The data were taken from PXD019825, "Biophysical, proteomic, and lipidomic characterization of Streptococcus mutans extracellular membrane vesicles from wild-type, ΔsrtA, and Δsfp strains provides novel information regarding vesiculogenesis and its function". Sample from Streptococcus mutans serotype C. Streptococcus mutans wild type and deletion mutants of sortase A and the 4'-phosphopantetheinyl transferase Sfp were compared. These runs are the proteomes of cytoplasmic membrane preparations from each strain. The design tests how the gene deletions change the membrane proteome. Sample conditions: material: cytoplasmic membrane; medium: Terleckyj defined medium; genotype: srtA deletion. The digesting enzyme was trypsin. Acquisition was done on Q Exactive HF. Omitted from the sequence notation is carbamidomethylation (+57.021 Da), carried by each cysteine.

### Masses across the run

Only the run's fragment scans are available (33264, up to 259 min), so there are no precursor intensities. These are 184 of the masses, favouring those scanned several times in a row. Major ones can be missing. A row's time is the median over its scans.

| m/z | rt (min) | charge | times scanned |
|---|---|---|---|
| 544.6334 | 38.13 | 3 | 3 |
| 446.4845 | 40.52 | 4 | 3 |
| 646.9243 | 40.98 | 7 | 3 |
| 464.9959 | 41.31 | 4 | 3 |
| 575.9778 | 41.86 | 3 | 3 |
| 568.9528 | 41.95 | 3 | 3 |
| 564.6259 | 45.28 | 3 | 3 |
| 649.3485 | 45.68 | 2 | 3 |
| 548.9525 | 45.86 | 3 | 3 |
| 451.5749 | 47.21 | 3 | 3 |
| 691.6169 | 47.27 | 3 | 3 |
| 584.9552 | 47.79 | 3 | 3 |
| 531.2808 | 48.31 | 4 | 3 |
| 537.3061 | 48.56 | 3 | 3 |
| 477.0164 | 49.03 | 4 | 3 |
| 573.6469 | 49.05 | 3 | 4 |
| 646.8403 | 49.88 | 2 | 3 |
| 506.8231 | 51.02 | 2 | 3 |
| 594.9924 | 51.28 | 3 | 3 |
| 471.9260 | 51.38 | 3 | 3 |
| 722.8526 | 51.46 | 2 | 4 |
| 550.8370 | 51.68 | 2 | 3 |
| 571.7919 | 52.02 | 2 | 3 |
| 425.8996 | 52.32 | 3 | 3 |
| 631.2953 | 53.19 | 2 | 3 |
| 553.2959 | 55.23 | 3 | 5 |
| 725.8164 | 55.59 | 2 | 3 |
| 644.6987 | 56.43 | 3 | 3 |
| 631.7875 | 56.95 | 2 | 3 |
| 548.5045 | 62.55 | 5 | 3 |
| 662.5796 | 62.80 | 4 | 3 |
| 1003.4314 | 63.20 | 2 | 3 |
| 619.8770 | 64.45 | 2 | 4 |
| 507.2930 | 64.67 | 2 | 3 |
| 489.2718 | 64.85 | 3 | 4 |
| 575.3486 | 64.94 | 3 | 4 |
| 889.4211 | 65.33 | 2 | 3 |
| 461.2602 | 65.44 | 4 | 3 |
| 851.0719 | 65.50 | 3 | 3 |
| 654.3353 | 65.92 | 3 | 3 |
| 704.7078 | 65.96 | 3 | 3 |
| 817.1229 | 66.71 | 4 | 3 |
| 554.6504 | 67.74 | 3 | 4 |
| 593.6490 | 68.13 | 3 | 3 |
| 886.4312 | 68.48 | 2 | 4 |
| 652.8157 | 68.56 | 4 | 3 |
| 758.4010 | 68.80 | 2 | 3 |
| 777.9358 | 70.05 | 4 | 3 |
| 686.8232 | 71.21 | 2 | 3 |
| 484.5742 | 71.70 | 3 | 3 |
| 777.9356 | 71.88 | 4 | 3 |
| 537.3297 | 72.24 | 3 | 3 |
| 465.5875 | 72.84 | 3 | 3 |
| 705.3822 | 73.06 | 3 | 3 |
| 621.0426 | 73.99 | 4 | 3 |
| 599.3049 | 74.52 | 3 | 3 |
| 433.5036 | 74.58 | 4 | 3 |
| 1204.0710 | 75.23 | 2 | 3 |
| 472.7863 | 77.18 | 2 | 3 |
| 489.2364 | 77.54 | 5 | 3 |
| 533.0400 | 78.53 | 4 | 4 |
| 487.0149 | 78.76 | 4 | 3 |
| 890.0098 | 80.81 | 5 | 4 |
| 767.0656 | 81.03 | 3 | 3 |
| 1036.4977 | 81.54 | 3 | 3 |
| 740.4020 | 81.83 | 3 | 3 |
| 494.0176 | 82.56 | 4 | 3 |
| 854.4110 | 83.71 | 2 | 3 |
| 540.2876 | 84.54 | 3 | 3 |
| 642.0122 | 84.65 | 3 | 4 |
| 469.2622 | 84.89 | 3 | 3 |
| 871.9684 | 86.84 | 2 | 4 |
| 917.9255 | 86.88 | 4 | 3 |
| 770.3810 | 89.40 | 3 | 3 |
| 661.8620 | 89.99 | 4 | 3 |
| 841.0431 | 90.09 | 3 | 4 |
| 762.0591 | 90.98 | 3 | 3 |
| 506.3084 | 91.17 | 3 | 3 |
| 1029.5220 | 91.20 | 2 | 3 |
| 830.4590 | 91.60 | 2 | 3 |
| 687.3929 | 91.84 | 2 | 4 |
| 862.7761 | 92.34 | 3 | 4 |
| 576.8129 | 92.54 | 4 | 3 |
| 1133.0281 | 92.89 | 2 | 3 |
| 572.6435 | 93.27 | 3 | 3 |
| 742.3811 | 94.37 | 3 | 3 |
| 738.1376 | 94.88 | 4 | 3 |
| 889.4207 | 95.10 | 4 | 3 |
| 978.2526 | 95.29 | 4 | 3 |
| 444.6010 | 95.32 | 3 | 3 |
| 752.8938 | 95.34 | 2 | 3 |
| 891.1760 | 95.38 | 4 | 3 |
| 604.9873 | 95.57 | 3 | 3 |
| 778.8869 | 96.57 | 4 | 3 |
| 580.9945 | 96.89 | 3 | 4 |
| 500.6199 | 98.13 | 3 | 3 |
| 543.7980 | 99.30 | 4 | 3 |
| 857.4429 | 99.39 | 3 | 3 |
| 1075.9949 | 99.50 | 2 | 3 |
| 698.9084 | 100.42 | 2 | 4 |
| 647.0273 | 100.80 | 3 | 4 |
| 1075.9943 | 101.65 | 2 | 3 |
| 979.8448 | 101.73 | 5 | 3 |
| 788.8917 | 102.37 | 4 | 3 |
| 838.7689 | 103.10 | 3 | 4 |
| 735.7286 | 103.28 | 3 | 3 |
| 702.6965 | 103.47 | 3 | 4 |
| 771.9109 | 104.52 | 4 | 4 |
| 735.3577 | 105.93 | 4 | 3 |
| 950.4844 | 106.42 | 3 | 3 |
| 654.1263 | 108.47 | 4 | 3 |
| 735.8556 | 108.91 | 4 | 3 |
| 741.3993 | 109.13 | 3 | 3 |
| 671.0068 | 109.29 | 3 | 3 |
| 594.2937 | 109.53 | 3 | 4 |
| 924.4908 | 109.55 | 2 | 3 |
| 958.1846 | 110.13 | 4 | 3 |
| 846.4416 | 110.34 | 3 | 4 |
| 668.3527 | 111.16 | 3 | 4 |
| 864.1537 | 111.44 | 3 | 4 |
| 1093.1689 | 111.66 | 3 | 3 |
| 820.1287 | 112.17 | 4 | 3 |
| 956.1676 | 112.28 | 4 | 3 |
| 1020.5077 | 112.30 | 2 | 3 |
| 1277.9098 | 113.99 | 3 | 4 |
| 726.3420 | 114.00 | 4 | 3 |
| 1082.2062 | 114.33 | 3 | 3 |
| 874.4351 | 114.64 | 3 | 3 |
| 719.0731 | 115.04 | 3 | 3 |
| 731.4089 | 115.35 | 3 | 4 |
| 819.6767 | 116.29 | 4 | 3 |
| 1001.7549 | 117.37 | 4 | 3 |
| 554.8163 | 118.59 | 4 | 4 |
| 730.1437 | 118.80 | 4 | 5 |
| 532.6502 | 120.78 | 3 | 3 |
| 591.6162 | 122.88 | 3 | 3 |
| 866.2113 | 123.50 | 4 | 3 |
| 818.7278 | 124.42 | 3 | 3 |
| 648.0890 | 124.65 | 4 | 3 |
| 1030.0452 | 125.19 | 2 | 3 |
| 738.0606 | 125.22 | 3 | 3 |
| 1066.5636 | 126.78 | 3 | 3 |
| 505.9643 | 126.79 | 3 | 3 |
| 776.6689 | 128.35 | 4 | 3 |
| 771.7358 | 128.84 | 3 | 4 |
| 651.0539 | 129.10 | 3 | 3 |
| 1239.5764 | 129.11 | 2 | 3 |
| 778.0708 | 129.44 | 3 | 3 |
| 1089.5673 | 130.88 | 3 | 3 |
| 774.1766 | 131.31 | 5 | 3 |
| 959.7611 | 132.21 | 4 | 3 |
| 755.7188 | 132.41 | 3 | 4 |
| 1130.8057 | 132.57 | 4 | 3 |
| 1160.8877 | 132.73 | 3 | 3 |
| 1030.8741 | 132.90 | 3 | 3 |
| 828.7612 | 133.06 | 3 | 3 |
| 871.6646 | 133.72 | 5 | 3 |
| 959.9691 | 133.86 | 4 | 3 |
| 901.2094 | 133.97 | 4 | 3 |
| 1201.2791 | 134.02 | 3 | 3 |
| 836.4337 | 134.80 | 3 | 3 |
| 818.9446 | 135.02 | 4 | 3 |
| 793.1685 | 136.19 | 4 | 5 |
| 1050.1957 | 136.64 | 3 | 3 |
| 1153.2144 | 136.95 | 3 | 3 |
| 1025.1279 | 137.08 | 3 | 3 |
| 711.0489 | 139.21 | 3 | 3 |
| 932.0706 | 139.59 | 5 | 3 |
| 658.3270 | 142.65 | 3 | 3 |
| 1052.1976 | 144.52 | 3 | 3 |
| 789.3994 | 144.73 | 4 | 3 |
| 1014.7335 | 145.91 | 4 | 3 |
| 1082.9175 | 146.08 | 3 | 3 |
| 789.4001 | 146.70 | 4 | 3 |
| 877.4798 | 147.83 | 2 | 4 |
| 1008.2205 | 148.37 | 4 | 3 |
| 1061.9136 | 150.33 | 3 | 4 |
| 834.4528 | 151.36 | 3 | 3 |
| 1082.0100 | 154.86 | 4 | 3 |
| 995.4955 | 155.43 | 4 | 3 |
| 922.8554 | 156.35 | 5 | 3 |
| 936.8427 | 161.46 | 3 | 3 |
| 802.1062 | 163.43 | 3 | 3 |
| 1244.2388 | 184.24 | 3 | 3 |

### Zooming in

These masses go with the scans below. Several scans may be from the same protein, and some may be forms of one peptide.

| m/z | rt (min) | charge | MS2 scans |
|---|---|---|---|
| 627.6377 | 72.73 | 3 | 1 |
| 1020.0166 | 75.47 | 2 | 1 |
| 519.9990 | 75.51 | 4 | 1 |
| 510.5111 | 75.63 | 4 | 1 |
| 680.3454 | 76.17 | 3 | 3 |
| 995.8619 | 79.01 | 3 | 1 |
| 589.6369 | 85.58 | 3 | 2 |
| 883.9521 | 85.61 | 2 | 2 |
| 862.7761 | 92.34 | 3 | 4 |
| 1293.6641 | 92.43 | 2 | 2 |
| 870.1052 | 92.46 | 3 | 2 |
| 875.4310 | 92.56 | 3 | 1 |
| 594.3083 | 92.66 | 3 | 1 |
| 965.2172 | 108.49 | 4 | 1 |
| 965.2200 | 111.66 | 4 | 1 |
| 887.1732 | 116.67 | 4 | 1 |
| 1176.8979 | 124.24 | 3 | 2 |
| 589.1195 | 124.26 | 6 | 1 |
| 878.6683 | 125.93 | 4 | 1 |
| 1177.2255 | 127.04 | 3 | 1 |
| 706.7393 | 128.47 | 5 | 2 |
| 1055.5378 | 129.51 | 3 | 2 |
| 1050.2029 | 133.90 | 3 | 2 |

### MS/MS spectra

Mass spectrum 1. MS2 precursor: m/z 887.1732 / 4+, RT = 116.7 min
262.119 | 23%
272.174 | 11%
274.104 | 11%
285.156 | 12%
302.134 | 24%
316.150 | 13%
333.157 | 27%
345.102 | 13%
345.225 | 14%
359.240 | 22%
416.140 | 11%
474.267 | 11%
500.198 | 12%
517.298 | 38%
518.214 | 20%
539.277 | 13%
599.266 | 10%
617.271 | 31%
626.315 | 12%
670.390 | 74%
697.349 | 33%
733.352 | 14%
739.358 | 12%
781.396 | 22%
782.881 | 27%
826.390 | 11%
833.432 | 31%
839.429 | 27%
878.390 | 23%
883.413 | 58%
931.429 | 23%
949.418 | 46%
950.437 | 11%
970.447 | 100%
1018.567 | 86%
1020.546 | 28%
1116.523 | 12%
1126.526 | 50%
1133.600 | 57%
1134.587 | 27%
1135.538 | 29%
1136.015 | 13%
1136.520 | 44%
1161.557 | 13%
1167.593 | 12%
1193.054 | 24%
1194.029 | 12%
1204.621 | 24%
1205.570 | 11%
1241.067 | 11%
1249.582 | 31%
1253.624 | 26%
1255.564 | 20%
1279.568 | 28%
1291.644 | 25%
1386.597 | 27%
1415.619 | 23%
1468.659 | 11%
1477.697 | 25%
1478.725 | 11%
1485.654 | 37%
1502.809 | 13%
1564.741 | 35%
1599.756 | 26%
Potential peptides: {"SEVSDVFNAVIDGTDATM[Oxidation]LSGESAN[Deamidated]GKYPVEAVR": 0.99}
From: Pyruvate kinase (pyk, A0AAX1K3G1)
What each peak is:
345.225	y3
474.267	y4
670.390	y6
1018.567	y9
1133.600	y10
1204.621	y11
1291.644	y12
739.358	y14++
1564.741	y15
782.881	y15++
839.429	y16++
1135.538	y22++
1193.054	y23++
1249.582	y24++
316.150	b3
518.214	b5
617.271	b6
878.390	b8
949.418	b9
1161.557	b11
1126.526	y22-H2O++
1241.067	y24-NH3++
500.198	b5-H2O
599.266	b6-H2O
931.429	b9-H2O
262.119	internal-FN
274.104	internal-DGT
285.156	internal-NAV
302.134	internal-VSD
333.157	internal-FNA

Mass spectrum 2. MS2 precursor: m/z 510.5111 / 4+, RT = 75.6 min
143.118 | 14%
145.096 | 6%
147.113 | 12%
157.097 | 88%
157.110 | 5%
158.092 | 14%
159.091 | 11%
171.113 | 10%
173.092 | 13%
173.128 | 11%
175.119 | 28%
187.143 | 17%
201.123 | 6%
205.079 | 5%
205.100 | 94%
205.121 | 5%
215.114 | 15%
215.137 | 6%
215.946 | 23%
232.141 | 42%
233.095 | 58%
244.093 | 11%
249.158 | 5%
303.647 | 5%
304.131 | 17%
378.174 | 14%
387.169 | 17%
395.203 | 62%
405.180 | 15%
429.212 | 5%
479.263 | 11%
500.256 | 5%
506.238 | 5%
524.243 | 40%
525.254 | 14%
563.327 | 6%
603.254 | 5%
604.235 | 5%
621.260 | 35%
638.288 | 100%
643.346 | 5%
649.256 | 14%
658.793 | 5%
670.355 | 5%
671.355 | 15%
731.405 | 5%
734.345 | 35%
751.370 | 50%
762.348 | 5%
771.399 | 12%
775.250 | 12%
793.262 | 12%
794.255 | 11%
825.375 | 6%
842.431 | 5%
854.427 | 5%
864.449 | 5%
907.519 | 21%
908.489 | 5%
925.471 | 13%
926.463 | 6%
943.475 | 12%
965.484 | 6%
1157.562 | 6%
Potential peptides: {"TMATIDKNAQTLLNEYGR": 0.99}
From: Pyruvate kinase (pyk, A0AAX1K3G1)
What each peak is:
175.119	y1
232.141	y2
395.203	y3
524.243	y4
638.288	y5
751.370	y6
864.449	y7
233.095	b2
304.131	b3
405.180	b4
157.110	y1-H2O
158.092	y1-NH3
215.114	y2-NH3
378.174	y3-NH3
506.238	y4-H2O
621.260	y5-NH3
734.345	y6-NH3
387.169	b4-H2O
500.256	b5-H2O
429.212	b8-H2O++
1157.562	b11-H2O
205.100	a2
145.096	internal-AT-CO
173.092	internal-AT
187.143	internal-TI-CO
215.137	internal-TI
244.093	internal-NE

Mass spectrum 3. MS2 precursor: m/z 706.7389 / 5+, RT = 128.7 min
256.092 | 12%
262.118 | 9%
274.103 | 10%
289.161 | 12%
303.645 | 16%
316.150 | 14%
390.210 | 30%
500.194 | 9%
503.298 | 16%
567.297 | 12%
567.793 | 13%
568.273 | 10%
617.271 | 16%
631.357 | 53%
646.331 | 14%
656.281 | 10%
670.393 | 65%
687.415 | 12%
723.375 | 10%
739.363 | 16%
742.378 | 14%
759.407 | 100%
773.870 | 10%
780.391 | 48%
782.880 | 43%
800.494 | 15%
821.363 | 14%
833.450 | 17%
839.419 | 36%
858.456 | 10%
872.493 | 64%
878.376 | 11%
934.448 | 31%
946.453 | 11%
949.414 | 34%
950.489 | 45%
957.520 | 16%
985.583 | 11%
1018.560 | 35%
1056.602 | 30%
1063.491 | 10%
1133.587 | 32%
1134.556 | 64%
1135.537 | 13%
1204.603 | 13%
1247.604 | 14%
Compared with scan 1, this peptide measures about 16.01 Da lighter. Shared peaks include that scan's b8, b9, y6, y9, y10, y14++, y15++ and y16++.
Potential peptides: {"SEVSDVFNAVIDGTDATMLSGESAN[Deamidated]GKYPVEAVR": 0.90}
From: Pyruvate kinase (pyk, A0AAX1K3G1)
What each peak is:
670.393	y6
833.450	y7
1018.560	y9
1133.587	y10
567.297	y10++
646.331	y12++
739.363	y14++
782.880	y15++
839.419	y16++
316.150	b3
617.271	b6
878.376	b8
949.414	b9
773.870	y15-H2O++
946.453	y18-H2O++
500.194	b5-H2O
256.092	internal-DGT-H2O
274.103	internal-DGT
567.793	y10++ isotope

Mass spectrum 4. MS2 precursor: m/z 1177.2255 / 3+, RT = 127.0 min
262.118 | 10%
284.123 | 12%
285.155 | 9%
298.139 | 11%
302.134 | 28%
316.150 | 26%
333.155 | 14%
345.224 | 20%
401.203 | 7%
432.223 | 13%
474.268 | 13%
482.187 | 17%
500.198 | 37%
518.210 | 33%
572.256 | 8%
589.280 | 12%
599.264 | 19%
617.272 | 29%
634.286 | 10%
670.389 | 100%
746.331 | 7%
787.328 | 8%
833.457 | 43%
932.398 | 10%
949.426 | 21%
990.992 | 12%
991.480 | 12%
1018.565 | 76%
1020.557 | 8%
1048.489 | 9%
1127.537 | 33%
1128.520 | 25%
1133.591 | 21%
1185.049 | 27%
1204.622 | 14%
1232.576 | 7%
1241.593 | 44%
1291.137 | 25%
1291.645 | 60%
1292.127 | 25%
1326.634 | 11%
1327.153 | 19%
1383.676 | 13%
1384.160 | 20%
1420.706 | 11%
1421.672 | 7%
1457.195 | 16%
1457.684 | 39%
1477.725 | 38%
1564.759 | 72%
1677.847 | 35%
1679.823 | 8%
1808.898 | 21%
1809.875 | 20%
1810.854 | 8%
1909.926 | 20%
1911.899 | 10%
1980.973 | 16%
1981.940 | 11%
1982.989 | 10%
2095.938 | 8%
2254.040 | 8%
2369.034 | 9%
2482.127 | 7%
Same neutral mass as scan 3, in a different charge state, but 2 min earlier. The peaks in common include scan 3's b3, b6, b9, y6, y7, y9 and y10.
Potential peptides: {"SEVSDVFNAVIDGTDATMLSGESAN[Deamidated]GKYPVEAVR": 0.99}
From: Pyruvate kinase (pyk, A0AAX1K3G1)
What each peak is:
345.224	y3
474.268	y4
670.389	y6
833.457	y7
1018.565	y9
1133.591	y10
1204.622	y11
1291.645	y12
1420.706	y13
1477.725	y14
1564.759	y15
1677.847	y16
1808.898	y17
1909.926	y18
1980.973	y19
990.992	y19++
2254.040	y22
1127.537	y22++
1185.049	y23++
1241.593	y24++
1291.137	y25++
1326.634	y26++
1383.676	y27++
1457.195	y28++
316.150	b3
518.210	b5
617.272	b6
949.426	b9
1048.489	b10
1232.576	y24-H2O++
298.139	b3-H2O
500.198	b5-H2O
599.264	b6-H2O
746.331	b7-H2O
932.398	b9-NH3
589.280	a6
262.118	internal-FN
284.123	internal-VSD-H2O
285.155	internal-NAV
302.134	internal-VSD
333.155	internal-FNA
401.203	internal-VSDV
432.223	internal-VFNA

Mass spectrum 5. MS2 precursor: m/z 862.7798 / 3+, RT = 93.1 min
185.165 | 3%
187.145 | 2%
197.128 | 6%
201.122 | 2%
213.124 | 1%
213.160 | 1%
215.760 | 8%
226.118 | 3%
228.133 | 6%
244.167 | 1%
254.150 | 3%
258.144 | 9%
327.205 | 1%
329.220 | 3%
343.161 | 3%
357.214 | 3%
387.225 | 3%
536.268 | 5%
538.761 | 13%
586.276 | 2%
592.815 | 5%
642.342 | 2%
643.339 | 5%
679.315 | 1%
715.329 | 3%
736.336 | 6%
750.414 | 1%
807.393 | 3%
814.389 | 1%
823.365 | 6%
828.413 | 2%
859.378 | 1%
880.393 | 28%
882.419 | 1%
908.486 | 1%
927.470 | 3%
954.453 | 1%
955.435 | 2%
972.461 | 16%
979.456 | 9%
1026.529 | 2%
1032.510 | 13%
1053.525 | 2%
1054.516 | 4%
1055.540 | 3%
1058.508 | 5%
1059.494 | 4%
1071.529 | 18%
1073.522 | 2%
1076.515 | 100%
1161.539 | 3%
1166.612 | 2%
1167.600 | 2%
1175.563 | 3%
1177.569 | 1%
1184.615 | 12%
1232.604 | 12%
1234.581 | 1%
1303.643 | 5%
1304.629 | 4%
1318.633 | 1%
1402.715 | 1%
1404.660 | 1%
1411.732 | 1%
Potential peptides: {"SGLVESGDNIVIVAGVPVGSGGTNTMR": 0.99}
From: Pyruvate kinase (pyk, A0AAX1K3G1)
What each peak is:
679.315	y6
736.336	y7
823.365	y8
880.393	y9
979.456	y10
1076.515	y11
538.761	y11++
1232.604	y13
1303.643	y14
1402.715	y15
258.144	b3
357.214	b4
859.378	b9
972.461	b10
1071.529	b11
1184.615	b12
1411.732	b15
1058.508	y11-H2O
1059.494	y11-NH3
954.453	b10-H2O
955.435	b10-NH3
1053.525	b11-H2O
1054.516	b11-NH3
1166.612	b12-H2O
1167.600	b12-NH3
329.220	a4
185.165	internal-LV-CO
197.128	internal-VP
213.160	internal-LV
228.133	internal-NI
254.150	internal-GVP
327.205	internal-NIV
343.161	internal-DNI

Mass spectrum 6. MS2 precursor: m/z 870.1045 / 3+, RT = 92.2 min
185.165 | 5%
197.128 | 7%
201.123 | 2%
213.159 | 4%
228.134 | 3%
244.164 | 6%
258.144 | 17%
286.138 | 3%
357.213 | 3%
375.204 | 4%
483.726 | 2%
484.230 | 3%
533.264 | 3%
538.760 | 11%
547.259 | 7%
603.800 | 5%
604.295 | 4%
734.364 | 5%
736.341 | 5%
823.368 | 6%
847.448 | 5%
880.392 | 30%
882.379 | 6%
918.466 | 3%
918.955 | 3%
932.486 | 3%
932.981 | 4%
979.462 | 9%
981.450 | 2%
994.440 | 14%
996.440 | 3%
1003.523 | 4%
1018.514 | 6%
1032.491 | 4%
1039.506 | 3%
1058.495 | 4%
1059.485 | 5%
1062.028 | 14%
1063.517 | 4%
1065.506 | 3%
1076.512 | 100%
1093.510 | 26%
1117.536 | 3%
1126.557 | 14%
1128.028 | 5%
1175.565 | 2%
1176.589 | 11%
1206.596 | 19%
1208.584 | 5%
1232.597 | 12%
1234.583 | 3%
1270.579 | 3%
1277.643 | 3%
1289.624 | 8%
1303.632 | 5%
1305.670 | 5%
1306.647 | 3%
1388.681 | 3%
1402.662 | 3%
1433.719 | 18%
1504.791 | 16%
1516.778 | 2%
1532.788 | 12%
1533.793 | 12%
Against scan 5, this peptide measures about 21.97 Da heavier. Recurring here: scan 5's y7, y8, y9, y10, y11, y11++, y13 and y14. Shifted by that mass: scan 5's b10 to 994.440, b11 to 1093.510, b12 to 1206.596, b15 to 1433.719.
Potential peptides: {"SGLVESGDNIVIVAGVPVGSGGTNTMR, carrying a sodium ion in place of a proton (+21.982 Da) at an undetermined site": 0.90}
From: Pyruvate kinase (pyk, A0AAX1K3G1)
What each peak is:
736.341	y7
823.368	y8
880.392	y9
979.462	y10
1076.512	y11
538.760	y11++
1175.565	y12
1232.597	y13
1303.632	y14
1018.514	y21++
1062.028	y22++
1126.557	y23++
258.144	b3
357.213	b4
994.440	b10
1093.510	b11
1206.596	b12
1305.670	b13
1433.719	b15
1532.788	b16
1058.495	y11-H2O
1059.485	y11-NH3
1117.536	y23-H2O++
1504.791	a16
185.165	internal-LV-CO
197.128	internal-VP
213.159	internal-LV
228.134	internal-NI
1533.793	b16 isotope

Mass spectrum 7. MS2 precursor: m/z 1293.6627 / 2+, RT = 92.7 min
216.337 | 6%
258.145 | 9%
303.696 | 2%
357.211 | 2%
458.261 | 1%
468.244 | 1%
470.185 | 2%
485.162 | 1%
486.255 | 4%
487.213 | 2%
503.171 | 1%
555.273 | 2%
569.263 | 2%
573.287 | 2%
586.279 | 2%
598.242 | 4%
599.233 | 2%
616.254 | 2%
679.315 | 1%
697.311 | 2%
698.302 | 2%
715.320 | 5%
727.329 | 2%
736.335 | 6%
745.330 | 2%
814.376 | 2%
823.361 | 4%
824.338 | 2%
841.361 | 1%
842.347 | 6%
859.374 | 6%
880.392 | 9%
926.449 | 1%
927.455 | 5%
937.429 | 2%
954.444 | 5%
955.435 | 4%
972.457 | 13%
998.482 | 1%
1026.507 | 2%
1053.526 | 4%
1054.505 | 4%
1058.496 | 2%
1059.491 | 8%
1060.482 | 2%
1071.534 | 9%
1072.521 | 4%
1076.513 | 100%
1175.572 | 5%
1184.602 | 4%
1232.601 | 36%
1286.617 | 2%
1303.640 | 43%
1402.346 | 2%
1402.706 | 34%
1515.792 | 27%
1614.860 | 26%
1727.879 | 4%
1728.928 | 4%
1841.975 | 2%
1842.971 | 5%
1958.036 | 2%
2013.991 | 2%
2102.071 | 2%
Same neutral mass as scan 5, in a different charge state and at about the same time. Shared peaks include that scan's y6, y7, y8, y9, y11, y13, y14 and y15.
Potential peptides: {"SGLVESGDNIVIVAGVPVGSGGTNTMR": 0.99}
From: Pyruvate kinase (pyk, A0AAX1K3G1)
What each peak is:
679.315	y6
736.335	y7
823.361	y8
880.392	y9
1076.513	y11
1175.572	y12
1232.601	y13
1303.640	y14
1402.706	y15
1515.792	y16
1614.860	y17
1841.975	y19
258.145	b3
357.211	b4
486.255	b5
573.287	b6
745.330	b8
859.374	b9
972.457	b10
1071.534	b11
1184.602	b12
1058.496	y11-H2O
1059.491	y11-NH3
1286.617	y14-NH3
468.244	b5-H2O
555.273	b6-H2O
727.329	b8-H2O
841.361	b9-H2O
842.347	b9-NH3
954.444	b10-H2O
955.435	b10-NH3
1053.526	b11-H2O
1054.505	b11-NH3
458.261	a5

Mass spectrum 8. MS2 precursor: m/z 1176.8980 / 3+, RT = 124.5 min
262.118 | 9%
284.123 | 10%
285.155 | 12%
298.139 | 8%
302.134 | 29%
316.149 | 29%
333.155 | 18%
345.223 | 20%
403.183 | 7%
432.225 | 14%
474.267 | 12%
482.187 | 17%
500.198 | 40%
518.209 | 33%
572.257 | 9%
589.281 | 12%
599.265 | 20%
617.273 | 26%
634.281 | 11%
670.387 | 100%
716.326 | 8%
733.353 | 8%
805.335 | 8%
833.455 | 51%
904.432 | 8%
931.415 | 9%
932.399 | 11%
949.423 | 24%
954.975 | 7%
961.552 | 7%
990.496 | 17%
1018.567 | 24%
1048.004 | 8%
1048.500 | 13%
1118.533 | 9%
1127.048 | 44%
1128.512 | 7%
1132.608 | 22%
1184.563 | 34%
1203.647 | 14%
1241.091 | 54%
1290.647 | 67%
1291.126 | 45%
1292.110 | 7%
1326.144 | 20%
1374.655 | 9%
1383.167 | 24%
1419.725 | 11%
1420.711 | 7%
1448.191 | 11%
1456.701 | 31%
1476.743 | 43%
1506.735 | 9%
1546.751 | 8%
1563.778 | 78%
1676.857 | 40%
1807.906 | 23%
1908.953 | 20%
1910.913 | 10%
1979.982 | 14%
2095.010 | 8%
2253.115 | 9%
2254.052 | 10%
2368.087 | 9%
Relative to scan 4, this peptide measures about 0.98 Da lighter. Shared peaks include scan 4's b6, b9, b10, y3, y4, y6, y7 and y9. Shifted by that mass: scan 4's y10 to 1132.608, y11 to 1203.647, y13 to 1419.725, y14 to 1476.743, y15 to 1563.778.
Potential peptides: {"SEVSDVFNAVIDGTDATMLSGESANGKYPVEAVR": 0.99}
From: Pyruvate kinase (pyk, A0AAX1K3G1)
What each peak is:
345.223	y3
474.267	y4
670.387	y6
833.455	y7
961.552	y8
1018.567	y9
1132.608	y10
1203.647	y11
1419.725	y13
1476.743	y14
1563.778	y15
1676.857	y16
1807.906	y17
1908.953	y18
954.975	y18++
1979.982	y19
990.496	y19++
2095.010	y20
1048.004	y20++
2253.115	y22
1127.048	y22++
2368.087	y23
1184.563	y23++
1241.091	y24++
1290.647	y25++
1326.144	y26++
1383.167	y27++
1456.701	y28++
316.149	b3
403.183	b4
518.209	b5
617.273	b6
949.423	b9
1048.500	b10
1546.751	y15-NH3
1118.533	y22-NH3++
1374.655	y27-NH3++
1448.191	y28-NH3++
298.139	b3-H2O
500.198	b5-H2O
599.265	b6-H2O
931.415	b9-H2O
932.399	b9-NH3
589.281	a6
262.118	internal-FN
284.123	internal-VSD-H2O
285.155	internal-NAV
302.134	internal-VSD
333.155	internal-FNA
432.225	internal-VFNA

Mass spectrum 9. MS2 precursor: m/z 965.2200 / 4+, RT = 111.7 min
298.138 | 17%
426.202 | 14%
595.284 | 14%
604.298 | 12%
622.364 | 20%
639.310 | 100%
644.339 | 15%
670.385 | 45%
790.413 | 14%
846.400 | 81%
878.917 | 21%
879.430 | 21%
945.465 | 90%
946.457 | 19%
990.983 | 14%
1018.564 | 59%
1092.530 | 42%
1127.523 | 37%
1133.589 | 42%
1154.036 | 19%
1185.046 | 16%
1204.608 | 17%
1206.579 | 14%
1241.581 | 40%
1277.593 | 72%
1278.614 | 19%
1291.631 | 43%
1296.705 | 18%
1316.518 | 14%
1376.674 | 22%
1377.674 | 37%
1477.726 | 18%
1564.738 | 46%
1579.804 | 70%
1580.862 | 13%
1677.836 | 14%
Against scan 3, the neutral mass is about 328.19 Da heavier. The peaks in common include that scan's y6, y9 and y10. Shifted by that mass: that scan's b3 to 644.339 (b6 here), b6 to 945.465 (b9 here), b8 to 1206.579 (b11 here), b9 to 1277.593 (b12 here).
Potential peptides: {"ATRSEVSDVFNAVIDGTDATMLSGESAN[Deamidated]GKYPVEAVR": 0.90}
From: Pyruvate kinase (pyk, A0AAX1K3G1)
What each peak is:
670.385	y6
1018.564	y9
1133.589	y10
1477.726	y14
1564.738	y15
1677.836	y16
990.983	y19++
1127.523	y22++
1185.046	y23++
1241.581	y24++
644.339	b6
846.400	b8
945.465	b9
1092.530	b10
1206.579	b11
1277.593	b12
639.310	b12++
1376.674	b13
946.457	y18-H2O++
595.284	b11-NH3++
1377.674	b13 isotope

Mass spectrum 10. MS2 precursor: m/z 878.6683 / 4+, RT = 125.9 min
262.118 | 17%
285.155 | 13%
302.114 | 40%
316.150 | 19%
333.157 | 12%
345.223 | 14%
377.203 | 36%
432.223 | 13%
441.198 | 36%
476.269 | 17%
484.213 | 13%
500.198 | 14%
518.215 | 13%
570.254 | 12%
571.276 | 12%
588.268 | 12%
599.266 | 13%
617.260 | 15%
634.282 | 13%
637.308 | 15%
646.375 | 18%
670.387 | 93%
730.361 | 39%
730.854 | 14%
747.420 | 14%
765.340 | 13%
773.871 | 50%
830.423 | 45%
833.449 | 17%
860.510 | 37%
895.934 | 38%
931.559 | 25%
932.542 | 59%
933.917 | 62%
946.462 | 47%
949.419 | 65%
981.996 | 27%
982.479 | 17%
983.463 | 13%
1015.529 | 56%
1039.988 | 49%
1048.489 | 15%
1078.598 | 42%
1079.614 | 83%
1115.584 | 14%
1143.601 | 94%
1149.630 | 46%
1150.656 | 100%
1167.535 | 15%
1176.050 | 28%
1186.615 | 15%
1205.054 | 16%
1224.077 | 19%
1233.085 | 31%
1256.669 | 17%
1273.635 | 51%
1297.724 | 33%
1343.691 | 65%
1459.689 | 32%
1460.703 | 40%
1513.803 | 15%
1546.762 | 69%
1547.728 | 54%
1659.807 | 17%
Compared with scan 8, this peptide measures about 17.03 Da lighter. Recurring here: scan 8's b3, b5, b9, b10, y3, y6 and y7. Shifted by that mass: that scan's y10 to 1115.584, y11 to 1186.615, y14 to 1459.689, y15 to 1546.762, y16 to 1659.807.
Potential peptides: {"SEVSDVFNAVIDGTDATMLSGESAN[Ammonia-loss]GKYPVEAVR": 0.70}
From: Pyruvate kinase (pyk, A0AAX1K3G1), if the peptide is right
What each peak is:
345.223	y3
670.387	y6
833.449	y7
1115.584	y10
1186.615	y11
1273.635	y12
1459.689	y14
730.361	y14++
1546.762	y15
773.871	y15++
1659.807	y16
830.423	y16++
895.934	y17++
946.462	y18++
981.996	y19++
1176.050	y23++
316.150	b3
518.215	b5
949.419	b9
1048.489	b10
1167.535	y23-NH3++
1224.077	y24-NH3++
500.198	b5-H2O
599.266	b6-H2O
285.155	internal-NAV
333.157	internal-FNA
432.223	internal-VFNA
1460.703	y14 isotope

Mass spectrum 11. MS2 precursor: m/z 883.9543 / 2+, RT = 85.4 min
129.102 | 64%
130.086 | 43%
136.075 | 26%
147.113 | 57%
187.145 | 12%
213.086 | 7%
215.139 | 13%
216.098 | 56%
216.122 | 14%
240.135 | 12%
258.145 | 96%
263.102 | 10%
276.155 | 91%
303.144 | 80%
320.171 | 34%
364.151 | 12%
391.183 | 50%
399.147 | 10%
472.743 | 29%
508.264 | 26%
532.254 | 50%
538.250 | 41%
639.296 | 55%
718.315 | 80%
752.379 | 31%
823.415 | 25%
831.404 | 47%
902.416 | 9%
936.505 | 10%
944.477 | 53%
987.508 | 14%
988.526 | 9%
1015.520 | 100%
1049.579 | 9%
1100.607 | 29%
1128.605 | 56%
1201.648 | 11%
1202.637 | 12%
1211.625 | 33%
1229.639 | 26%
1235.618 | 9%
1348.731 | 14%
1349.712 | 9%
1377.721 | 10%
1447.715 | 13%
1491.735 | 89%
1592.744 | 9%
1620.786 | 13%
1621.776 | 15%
Potential peptides: {"YRPDADILALTFDEK": 0.99}
From: Pyruvate kinase (pyk, A0AAX1K3G1)
What each peak is:
147.113	y1
276.155	y2
391.183	y3
538.250	y4
639.296	y5
752.379	y6
823.415	y7
936.505	y8
1049.579	y9
1447.715	y13
320.171	b2
532.254	b4
718.315	b6
831.404	b7
944.477	b8
472.743	b8++
1015.520	b9
508.264	b9++
1128.605	b10
1229.639	b11
1491.735	b13
1620.786	b14
129.102	y1-H2O
130.086	y1-NH3
258.145	y2-H2O
303.144	b2-NH3
1211.625	b11-H2O
1100.607	a10
1201.648	a11
187.145	internal-LT-CO
213.086	internal-PD
215.139	internal-LT
263.102	internal-FD
364.151	internal-TFD
136.075	immonium Y

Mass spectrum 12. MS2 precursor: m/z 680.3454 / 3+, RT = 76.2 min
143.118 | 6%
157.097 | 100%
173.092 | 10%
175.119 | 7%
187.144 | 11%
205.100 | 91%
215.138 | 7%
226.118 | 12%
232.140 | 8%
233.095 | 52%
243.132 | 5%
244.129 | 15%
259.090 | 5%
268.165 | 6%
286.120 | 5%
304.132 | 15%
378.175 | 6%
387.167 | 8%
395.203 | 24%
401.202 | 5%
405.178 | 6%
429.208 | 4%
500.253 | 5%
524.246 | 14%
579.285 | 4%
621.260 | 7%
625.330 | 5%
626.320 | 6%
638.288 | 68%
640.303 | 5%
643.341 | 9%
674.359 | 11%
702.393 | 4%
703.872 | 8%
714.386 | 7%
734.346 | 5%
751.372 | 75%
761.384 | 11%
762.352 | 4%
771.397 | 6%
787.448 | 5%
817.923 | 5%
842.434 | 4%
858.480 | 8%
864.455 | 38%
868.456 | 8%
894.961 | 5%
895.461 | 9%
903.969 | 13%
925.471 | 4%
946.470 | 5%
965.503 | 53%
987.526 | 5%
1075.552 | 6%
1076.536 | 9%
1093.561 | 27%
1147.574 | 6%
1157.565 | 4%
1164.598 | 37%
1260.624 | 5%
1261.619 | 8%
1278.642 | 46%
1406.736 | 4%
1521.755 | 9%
Same neutral mass as scan 2, in a different charge state. The peaks in common include that scan's b4, y1, y2, y3, y4, y5, y6 and y7.
Potential peptides: {"TMATIDKNAQTLLNEYGR": 0.99}
From: Pyruvate kinase (pyk, A0AAX1K3G1)
What each peak is:
175.119	y1
232.140	y2
395.203	y3
524.246	y4
638.288	y5
751.372	y6
864.455	y7
965.503	y8
1093.561	y9
1164.598	y10
1278.642	y11
1406.736	y12
703.872	y12++
1521.755	y13
817.923	y14++
868.456	y15++
903.969	y16++
233.095	b2
304.132	b3
405.178	b4
761.384	b7
946.470	b9
378.175	y3-NH3
621.260	y5-NH3
734.346	y6-NH3
1075.552	y9-H2O
1076.536	y9-NH3
1147.574	y10-NH3
1260.624	y11-H2O
1261.619	y11-NH3
894.961	y16-H2O++
286.120	b3-H2O
387.167	b4-H2O
500.253	b5-H2O
429.208	b8-H2O++
1157.565	b11-H2O
579.285	b11-H2O++
205.100	a2
173.092	internal-AT
187.144	internal-TI-CO
215.138	internal-TI
244.129	internal-DK
401.202	internal-ATID
895.461	y16-H2O++ isotope

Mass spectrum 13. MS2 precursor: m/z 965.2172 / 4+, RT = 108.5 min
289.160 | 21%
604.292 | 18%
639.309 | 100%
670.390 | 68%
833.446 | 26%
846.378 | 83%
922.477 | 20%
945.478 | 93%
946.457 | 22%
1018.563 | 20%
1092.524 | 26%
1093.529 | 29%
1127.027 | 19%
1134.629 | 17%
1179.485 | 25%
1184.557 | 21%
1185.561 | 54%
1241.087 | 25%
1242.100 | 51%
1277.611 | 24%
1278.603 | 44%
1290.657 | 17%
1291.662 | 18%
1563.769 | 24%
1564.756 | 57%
Potential peptides: {"ATRSEVSDVFNAVIDGTDATMLSGESAN[Deamidated]GKYPVEAVR": 0.35}
From: Pyruvate kinase (pyk, A0AAX1K3G1), if the peptide is right
What each peak is:
670.390	y6
833.446	y7
1018.563	y9
1291.662	y12
1564.756	y15
945.478	b9
1092.524	b10
1277.611	b12
639.309	b12++
946.457	y18-H2O++
1093.529	b10 isotope

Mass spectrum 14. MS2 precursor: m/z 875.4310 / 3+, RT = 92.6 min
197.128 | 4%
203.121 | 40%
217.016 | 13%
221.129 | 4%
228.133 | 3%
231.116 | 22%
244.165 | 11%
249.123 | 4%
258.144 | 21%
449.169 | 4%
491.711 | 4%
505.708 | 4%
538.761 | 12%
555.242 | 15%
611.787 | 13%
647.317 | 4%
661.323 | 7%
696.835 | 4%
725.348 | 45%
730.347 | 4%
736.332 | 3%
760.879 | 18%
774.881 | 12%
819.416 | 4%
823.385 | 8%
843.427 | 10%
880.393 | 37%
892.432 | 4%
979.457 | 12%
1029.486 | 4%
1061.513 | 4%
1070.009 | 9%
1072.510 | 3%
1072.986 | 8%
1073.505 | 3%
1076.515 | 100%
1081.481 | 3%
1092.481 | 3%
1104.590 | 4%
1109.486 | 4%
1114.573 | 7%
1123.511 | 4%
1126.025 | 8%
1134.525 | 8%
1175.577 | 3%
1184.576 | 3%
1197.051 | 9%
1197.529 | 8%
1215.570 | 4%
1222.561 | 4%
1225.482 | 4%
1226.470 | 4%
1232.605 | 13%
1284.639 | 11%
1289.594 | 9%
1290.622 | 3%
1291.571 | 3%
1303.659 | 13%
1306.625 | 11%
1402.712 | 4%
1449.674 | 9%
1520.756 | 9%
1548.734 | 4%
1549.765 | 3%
Compared with scan 5, the neutral mass is about 37.95 Da heavier. Shared peaks include scan 5's y7, y9, y10, y11, y11++, y13, y14 and y15. Moved by the same mass: that scan's b11 to 1109.486, b12 to 1222.561, b15 to 1449.674.
Potential peptides: {"SGLVESGDNIVIVAGVPVGSGGTNTMR plus a potassium ion in place of a proton (+37.956 Da), site not determined": 0.90}
From: Pyruvate kinase (pyk, A0AAX1K3G1)
What each peak is:
736.332	y7
823.385	y8
880.393	y9
979.457	y10
1076.515	y11
538.761	y11++
1175.577	y12
1232.605	y13
1303.659	y14
1402.712	y15
1070.009	y22++
1134.525	y23++
258.144	b3
1109.486	b11
1222.561	b12
1449.674	b15
1215.570	y13-NH3
1061.513	y22-NH3++
1126.025	y23-NH3++
1092.481	b11-NH3
197.128	internal-VP
228.133	internal-NI

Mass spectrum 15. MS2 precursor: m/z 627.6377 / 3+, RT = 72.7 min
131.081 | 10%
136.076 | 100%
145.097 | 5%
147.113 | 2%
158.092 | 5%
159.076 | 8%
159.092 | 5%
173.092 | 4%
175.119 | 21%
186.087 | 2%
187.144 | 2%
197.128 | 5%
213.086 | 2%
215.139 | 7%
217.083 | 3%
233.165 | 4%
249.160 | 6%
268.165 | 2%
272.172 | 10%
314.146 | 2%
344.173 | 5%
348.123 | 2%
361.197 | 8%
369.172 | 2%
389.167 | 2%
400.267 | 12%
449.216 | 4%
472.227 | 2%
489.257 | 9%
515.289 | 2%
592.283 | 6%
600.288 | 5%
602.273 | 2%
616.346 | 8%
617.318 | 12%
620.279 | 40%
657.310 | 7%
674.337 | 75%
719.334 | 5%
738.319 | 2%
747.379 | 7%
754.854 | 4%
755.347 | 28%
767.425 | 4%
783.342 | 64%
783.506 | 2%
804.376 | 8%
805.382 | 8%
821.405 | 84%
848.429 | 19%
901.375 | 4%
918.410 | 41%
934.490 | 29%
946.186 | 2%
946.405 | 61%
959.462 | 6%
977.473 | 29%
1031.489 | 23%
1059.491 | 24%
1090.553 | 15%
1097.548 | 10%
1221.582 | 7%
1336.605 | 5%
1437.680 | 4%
Potential peptides: {"SAITATN[Deamidated]MLETMTDKPR": 0.98}
From: Pyruvate kinase (pyk, A0AAX1K3G1)
What each peak is:
175.119	y1
272.172	y2
400.267	y3
515.289	y4
616.346	y5
747.379	y6
848.429	y7
977.473	y8
1090.553	y9
1221.582	y10
1336.605	y11
1437.680	y12
719.334	y12++
754.854	y13++
159.076	b2
805.382	b15++
158.092	y1-NH3
959.462	y8-H2O
131.081	a2
348.123	internal-TN[Deamidated]M
389.167	internal-TATN[Deamidated]
Likely interfering peptide: RYENGYYLFGQQWR, 3+, precursor 627.30. Ions: y2 361.197, b3 449.216, y3 489.257, y4 617.318, b5 620.279, y5 674.337, b6 783.342, y6 821.405, y7 934.490, b7 946.405, b8 1059.491, y8 1097.548

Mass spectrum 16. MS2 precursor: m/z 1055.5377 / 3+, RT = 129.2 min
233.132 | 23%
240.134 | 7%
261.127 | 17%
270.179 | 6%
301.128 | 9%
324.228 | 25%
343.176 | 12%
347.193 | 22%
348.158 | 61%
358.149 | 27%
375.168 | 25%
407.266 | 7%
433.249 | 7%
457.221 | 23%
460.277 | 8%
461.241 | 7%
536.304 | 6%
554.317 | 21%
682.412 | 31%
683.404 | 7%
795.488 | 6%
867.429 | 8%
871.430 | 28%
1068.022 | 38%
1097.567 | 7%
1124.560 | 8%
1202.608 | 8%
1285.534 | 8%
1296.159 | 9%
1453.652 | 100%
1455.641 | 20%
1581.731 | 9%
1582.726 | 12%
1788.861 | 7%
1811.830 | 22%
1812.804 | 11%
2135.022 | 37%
Potential peptides: {"SLM[Oxidation]INWGVIPILTEKPASTDDMFEIAEK": 0.90}
From: Pyruvate kinase (pyk, A0AAX1K3G1)
What each peak is:
347.193	y3
460.277	y4
867.429	y7
1453.652	y13
1581.731	y14
1811.830	y16
2135.022	y19
1068.022	y19++
1124.560	y20++
1202.608	y22++
348.158	b3
461.241	b4
433.249	a4
233.132	internal-LM[Oxidation]-CO
261.127	internal-LM[Oxidation]
270.179	internal-GVI
301.128	internal-NW
324.228	internal-IPI
343.176	internal-WGV
358.149	internal-NWG
375.168	internal-M[Oxidation]IN
457.221	internal-NWGV
554.317	internal-PILTE
682.412	internal-PILTEK
1582.726	y14 isotope

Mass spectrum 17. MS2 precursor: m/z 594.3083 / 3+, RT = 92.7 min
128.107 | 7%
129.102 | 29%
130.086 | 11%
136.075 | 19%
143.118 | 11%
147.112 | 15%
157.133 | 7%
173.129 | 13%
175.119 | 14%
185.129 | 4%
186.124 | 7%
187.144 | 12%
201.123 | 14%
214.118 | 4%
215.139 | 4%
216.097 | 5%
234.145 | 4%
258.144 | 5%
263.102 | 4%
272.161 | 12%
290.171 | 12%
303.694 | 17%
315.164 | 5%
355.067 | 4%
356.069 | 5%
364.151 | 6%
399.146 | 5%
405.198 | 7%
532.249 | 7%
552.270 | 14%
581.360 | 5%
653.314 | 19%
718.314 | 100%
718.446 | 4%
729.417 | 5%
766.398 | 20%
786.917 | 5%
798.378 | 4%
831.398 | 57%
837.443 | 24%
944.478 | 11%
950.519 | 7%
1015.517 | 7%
Relative to scan 11, the neutral mass is about 14.01 Da heavier. Recurring here: that scan's b4, b6, b7, b8, b9 and y1. Moved by the same mass: scan 11's y2 to 290.171, y3 to 405.198, y4 to 552.270, y5 to 653.314, y6 to 766.398.
Potential peptides: {"YRPDADILALTFDE[Methyl]K": 0.90}
From: Pyruvate kinase (pyk, A0AAX1K3G1)
What each peak is:
147.112	y1
290.171	y2
405.198	y3
552.270	y4
653.314	y5
766.398	y6
837.443	y7
950.519	y8
532.249	b4
718.314	b6
831.398	b7
944.478	b8
1015.517	b9
129.102	y1-H2O
130.086	y1-NH3
272.161	y2-H2O
157.133	internal-LA-CO
185.129	internal-LA
187.144	internal-LT-CO
215.139	internal-LT
263.102	internal-FD
364.151	internal-TFD
136.075	immonium Y

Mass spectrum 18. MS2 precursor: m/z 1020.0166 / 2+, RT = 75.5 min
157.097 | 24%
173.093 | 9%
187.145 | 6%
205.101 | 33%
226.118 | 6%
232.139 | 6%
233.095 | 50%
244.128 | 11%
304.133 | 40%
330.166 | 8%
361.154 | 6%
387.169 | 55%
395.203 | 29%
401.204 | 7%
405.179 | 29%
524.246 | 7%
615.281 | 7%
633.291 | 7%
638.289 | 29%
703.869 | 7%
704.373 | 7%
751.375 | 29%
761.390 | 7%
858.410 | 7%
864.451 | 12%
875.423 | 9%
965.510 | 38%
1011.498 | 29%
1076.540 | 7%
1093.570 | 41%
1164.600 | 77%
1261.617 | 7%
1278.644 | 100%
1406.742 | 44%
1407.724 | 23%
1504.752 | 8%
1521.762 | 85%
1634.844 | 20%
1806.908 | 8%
The same neutral mass as scan 2, at another charge and at about the same time. Shared peaks include scan 2's b3, b4, y2, y3, y4, y5, y6 and y7.
Potential peptides: {"TMATIDKNAQTLLNEYGR": 0.99}
From: Pyruvate kinase (pyk, A0AAX1K3G1)
What each peak is:
232.139	y2
395.203	y3
524.246	y4
638.289	y5
751.375	y6
864.451	y7
965.510	y8
1093.570	y9
1164.600	y10
1278.644	y11
1406.742	y12
703.869	y12++
1521.762	y13
1634.844	y14
1806.908	y16
233.095	b2
304.133	b3
405.179	b4
633.291	b6
761.390	b7
875.423	b8
1076.540	y9-NH3
1261.617	y11-NH3
1504.752	y13-NH3
387.169	b4-H2O
615.281	b6-H2O
858.410	b8-NH3
205.101	a2
1011.498	p-NH3++
173.093	internal-AT
244.128	internal-DK
330.166	internal-TID
401.204	internal-ATID
704.373	y12++ isotope

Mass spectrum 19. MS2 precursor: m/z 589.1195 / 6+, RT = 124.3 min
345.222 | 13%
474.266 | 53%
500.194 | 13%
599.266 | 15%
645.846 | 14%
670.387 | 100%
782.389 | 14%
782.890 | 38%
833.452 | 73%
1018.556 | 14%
Potential peptides: {"SEVSDVFNAVIDGTDATMLSGESANGKYPVEAVR isolated at M+1": 0.55}
From: Pyruvate kinase (pyk, A0AAX1K3G1), if the peptide is right
What each peak is:
345.222	y3
474.266	y4
670.387	y6
833.452	y7
1018.556	y9
645.846	y12++
782.389	y15++
500.194	b5-H2O
599.266	b6-H2O
782.890	y15++ isotope

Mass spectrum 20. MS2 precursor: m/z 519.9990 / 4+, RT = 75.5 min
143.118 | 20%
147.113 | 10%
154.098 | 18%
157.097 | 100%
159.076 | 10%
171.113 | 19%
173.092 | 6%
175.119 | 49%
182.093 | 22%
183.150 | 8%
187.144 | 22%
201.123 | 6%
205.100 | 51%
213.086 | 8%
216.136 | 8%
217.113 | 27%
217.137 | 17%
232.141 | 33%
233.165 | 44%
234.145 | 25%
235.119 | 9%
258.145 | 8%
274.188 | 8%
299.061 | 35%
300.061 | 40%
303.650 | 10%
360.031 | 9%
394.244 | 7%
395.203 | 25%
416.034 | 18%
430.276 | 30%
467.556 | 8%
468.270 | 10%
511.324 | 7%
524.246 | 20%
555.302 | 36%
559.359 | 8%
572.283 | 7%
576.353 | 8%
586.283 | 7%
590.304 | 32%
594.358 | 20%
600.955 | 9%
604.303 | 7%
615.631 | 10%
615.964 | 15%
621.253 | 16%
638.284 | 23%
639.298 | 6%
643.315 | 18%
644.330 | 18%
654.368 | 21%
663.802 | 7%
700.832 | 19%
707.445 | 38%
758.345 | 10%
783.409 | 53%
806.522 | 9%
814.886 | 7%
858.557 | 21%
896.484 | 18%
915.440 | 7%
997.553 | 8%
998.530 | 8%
Potential peptides: {"TMATIDKNAQTLLNEYGR plus a potassium ion in place of a proton (+37.956 Da), site not determined": 0.40}
From: Pyruvate kinase (pyk, A0AAX1K3G1), if the peptide is right
What each peak is:
175.119	y1
232.141	y2
395.203	y3
524.246	y4
638.284	y5
615.631	y16+++
663.802	b12++
621.253	y5-NH3
205.100	a2
615.964	y16+++ isotope

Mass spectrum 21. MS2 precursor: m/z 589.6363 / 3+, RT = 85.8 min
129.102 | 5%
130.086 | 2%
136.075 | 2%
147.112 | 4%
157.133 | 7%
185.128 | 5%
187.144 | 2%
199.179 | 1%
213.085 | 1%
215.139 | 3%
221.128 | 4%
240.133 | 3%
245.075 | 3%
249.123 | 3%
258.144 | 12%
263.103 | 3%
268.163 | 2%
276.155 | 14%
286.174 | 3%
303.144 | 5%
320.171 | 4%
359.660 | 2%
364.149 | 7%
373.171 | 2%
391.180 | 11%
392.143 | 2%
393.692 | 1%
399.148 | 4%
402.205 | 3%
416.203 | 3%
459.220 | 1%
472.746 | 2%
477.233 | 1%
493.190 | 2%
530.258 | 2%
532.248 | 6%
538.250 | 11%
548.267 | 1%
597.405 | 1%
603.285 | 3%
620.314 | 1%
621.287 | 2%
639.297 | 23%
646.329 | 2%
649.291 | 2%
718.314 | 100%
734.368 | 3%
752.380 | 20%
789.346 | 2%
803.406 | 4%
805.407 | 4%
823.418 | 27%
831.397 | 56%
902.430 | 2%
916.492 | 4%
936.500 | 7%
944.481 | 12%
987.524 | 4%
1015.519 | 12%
The same neutral mass as scan 11, at another charge and at about the same time. Shared peaks include scan 11's y1, y2, y3, y4, y5, y6, y7 and y8.
Potential peptides: {"YRPDADILALTFDEK": 0.99}
From: Pyruvate kinase (pyk, A0AAX1K3G1)
What each peak is:
147.112	y1
276.155	y2
391.180	y3
538.250	y4
639.297	y5
752.380	y6
823.418	y7
936.500	y8
320.171	b2
532.248	b4
603.285	b5
718.314	b6
359.660	b6++
831.397	b7
416.203	b7++
944.481	b8
472.746	b8++
1015.519	b9
129.102	y1-H2O
130.086	y1-NH3
258.144	y2-H2O
373.171	y3-H2O
621.287	y5-H2O
734.368	y6-H2O
805.407	y7-H2O
303.144	b2-NH3
803.406	a7
916.492	a8
987.524	a9
157.133	internal-LA-CO
185.128	internal-LA
187.144	internal-LT-CO
213.085	internal-PD
215.139	internal-LT
221.128	internal-TF-CO
245.075	internal-DE
249.123	internal-TF
263.103	internal-FD
268.163	internal-ALT-H2O
286.174	internal-ALT
364.149	internal-TFD
392.143	internal-FDE
399.148	internal-PDAD
477.233	internal-LTFD
493.190	internal-TFDE
136.075	immonium Y

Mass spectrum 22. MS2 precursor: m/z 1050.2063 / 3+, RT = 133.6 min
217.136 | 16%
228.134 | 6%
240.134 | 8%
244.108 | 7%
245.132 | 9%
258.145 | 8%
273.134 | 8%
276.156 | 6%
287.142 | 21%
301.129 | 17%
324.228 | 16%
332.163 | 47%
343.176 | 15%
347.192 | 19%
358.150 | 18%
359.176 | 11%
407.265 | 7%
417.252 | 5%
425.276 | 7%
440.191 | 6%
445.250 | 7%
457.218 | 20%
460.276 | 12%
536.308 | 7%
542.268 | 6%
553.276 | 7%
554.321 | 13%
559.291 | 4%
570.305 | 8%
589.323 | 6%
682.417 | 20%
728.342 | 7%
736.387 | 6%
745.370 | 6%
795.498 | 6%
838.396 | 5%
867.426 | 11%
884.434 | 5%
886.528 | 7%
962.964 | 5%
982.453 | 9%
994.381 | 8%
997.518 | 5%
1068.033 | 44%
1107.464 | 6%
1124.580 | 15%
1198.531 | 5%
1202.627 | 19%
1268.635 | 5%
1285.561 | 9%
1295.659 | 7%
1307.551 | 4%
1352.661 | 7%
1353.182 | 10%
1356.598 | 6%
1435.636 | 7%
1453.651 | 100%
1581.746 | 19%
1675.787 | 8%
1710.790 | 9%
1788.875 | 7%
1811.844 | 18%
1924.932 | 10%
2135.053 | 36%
Compared with scan 16, this peptide measures about 15.99 Da lighter. Recurring here: scan 16's y7, y13, y14, y16, y19, y19++, y20++ and y22++. Shifted by that mass: scan 16's b3 to 332.163, b4 to 445.250.
Potential peptides: {"SLMINWGVIPILTEKPASTDDMFEIAEK": 0.99}
From: Pyruvate kinase (pyk, A0AAX1K3G1)
What each peak is:
276.156	y2
347.192	y3
460.276	y4
589.323	y5
736.387	y6
867.426	y7
982.453	y8
1198.531	y10
1285.561	y11
1356.598	y12
1453.651	y13
1581.746	y14
1710.790	y15
1811.844	y16
1924.932	y17
962.964	y17++
2135.053	y19
1068.033	y19++
1124.580	y20++
1202.627	y22++
1295.659	y23++
332.163	b3
445.250	b4
559.291	b5
745.370	b6
258.145	y2-H2O
1435.636	y13-H2O
542.268	b5-NH3
728.342	b6-NH3
884.434	b8-NH3
997.518	b9-NH3
417.252	a4
217.136	internal-LM-CO
228.134	internal-IN
244.108	internal-WG
245.132	internal-LM
273.134	internal-NW-CO
301.129	internal-NW
324.228	internal-IPI
343.176	internal-WGV
358.150	internal-NWG
359.176	internal-MIN
425.276	internal-PILT
457.218	internal-NWGV
554.321	internal-PILTE
682.417	internal-PILTEK

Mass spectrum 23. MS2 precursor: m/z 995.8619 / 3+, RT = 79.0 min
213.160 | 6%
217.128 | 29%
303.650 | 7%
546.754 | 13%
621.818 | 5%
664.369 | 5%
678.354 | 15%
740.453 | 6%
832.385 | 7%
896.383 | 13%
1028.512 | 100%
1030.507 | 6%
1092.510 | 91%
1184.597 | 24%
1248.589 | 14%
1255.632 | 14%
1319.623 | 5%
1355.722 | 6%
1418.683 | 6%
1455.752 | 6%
Potential peptides: {"AALKSGLVESGDNIVIVAGVPVGSGGTNTM[Oxidation]R": 0.90}
From: Pyruvate kinase (pyk, A0AAX1K3G1)
What each peak is:
896.383	y9
1092.510	y11
546.754	y11++
1248.589	y13
1319.623	y14
1418.683	y15
740.453	b8
621.818	b13++
1355.722	b14
678.354	b14++
832.385	y9-CH4SO
1184.597	y13-CH4SO
1255.632	y14-CH4SO

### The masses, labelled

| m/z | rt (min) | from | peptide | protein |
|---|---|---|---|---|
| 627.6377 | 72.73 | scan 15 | SAITATN[Deamidated]MLETMTDKPR | pyk |
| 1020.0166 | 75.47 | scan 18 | TMATIDKNAQTLLNEYGR | pyk |
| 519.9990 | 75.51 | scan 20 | TMATIDKNAQTLLNEYGR with a potassium ion in place of a proton (+37.956 Da); the site is not settled (only a guess) | pyk, if the peptide is right |
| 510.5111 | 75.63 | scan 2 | TMATIDKNAQTLLNEYGR | pyk |
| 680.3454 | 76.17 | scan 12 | TMATIDKNAQTLLNEYGR | pyk |
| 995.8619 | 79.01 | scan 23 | AALKSGLVESGDNIVIVAGVPVGSGGTNTM[Oxidation]R | pyk |
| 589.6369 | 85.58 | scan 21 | YRPDADILALTFDEK | pyk |
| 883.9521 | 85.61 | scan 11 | YRPDADILALTFDEK | pyk |
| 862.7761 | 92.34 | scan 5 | SGLVESGDNIVIVAGVPVGSGGTNTMR | pyk |
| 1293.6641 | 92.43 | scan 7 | SGLVESGDNIVIVAGVPVGSGGTNTMR | pyk |
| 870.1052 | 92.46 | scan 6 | SGLVESGDNIVIVAGVPVGSGGTNTMR + a sodium ion in place of a proton (+21.982 Da) (site open) | pyk |
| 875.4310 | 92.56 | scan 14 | SGLVESGDNIVIVAGVPVGSGGTNTMR + a potassium ion in place of a proton (+37.956 Da) (site open) | pyk |
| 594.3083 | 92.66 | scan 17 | YRPDADILALTFDE[Methyl]K | pyk |
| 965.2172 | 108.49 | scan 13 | ATRSEVSDVFNAVIDGTDATMLSGESAN[Deamidated]GKYPVEAVR (only a guess) | pyk, if the peptide is right |
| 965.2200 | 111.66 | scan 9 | ATRSEVSDVFNAVIDGTDATMLSGESAN[Deamidated]GKYPVEAVR | pyk |
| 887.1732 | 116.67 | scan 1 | SEVSDVFNAVIDGTDATM[Oxidation]LSGESAN[Deamidated]GKYPVEAVR | pyk |
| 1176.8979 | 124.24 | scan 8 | SEVSDVFNAVIDGTDATMLSGESANGKYPVEAVR | pyk |
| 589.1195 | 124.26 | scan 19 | SEVSDVFNAVIDGTDATMLSGESANGKYPVEAVR isolated at M+1 (uncertain) | pyk, if the peptide is right |
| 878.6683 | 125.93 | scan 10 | SEVSDVFNAVIDGTDATMLSGESAN[Ammonia-loss]GKYPVEAVR (uncertain) | pyk, if the peptide is right |
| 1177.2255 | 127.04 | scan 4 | SEVSDVFNAVIDGTDATMLSGESAN[Deamidated]GKYPVEAVR | pyk |
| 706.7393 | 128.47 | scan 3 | SEVSDVFNAVIDGTDATMLSGESAN[Deamidated]GKYPVEAVR | pyk |
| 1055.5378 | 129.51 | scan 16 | SLM[Oxidation]INWGVIPILTEKPASTDDMFEIAEK | pyk |
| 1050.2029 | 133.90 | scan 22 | SLMINWGVIPILTEKPASTDDMFEIAEK | pyk |

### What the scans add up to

- Scans 1, 2, 3, 4, 5, 6, 7, 8, 9, 11, 12, 14, 15, 16, 17, 18, 21, 22 and 23: 8 peptides of Pyruvate kinase (pyk, A0AAX1K3G1). These scans cover residues 301-372, 419-433 and 437-495 of its 500 residues. Scans 10, 13, 19 and 20 may belong here too.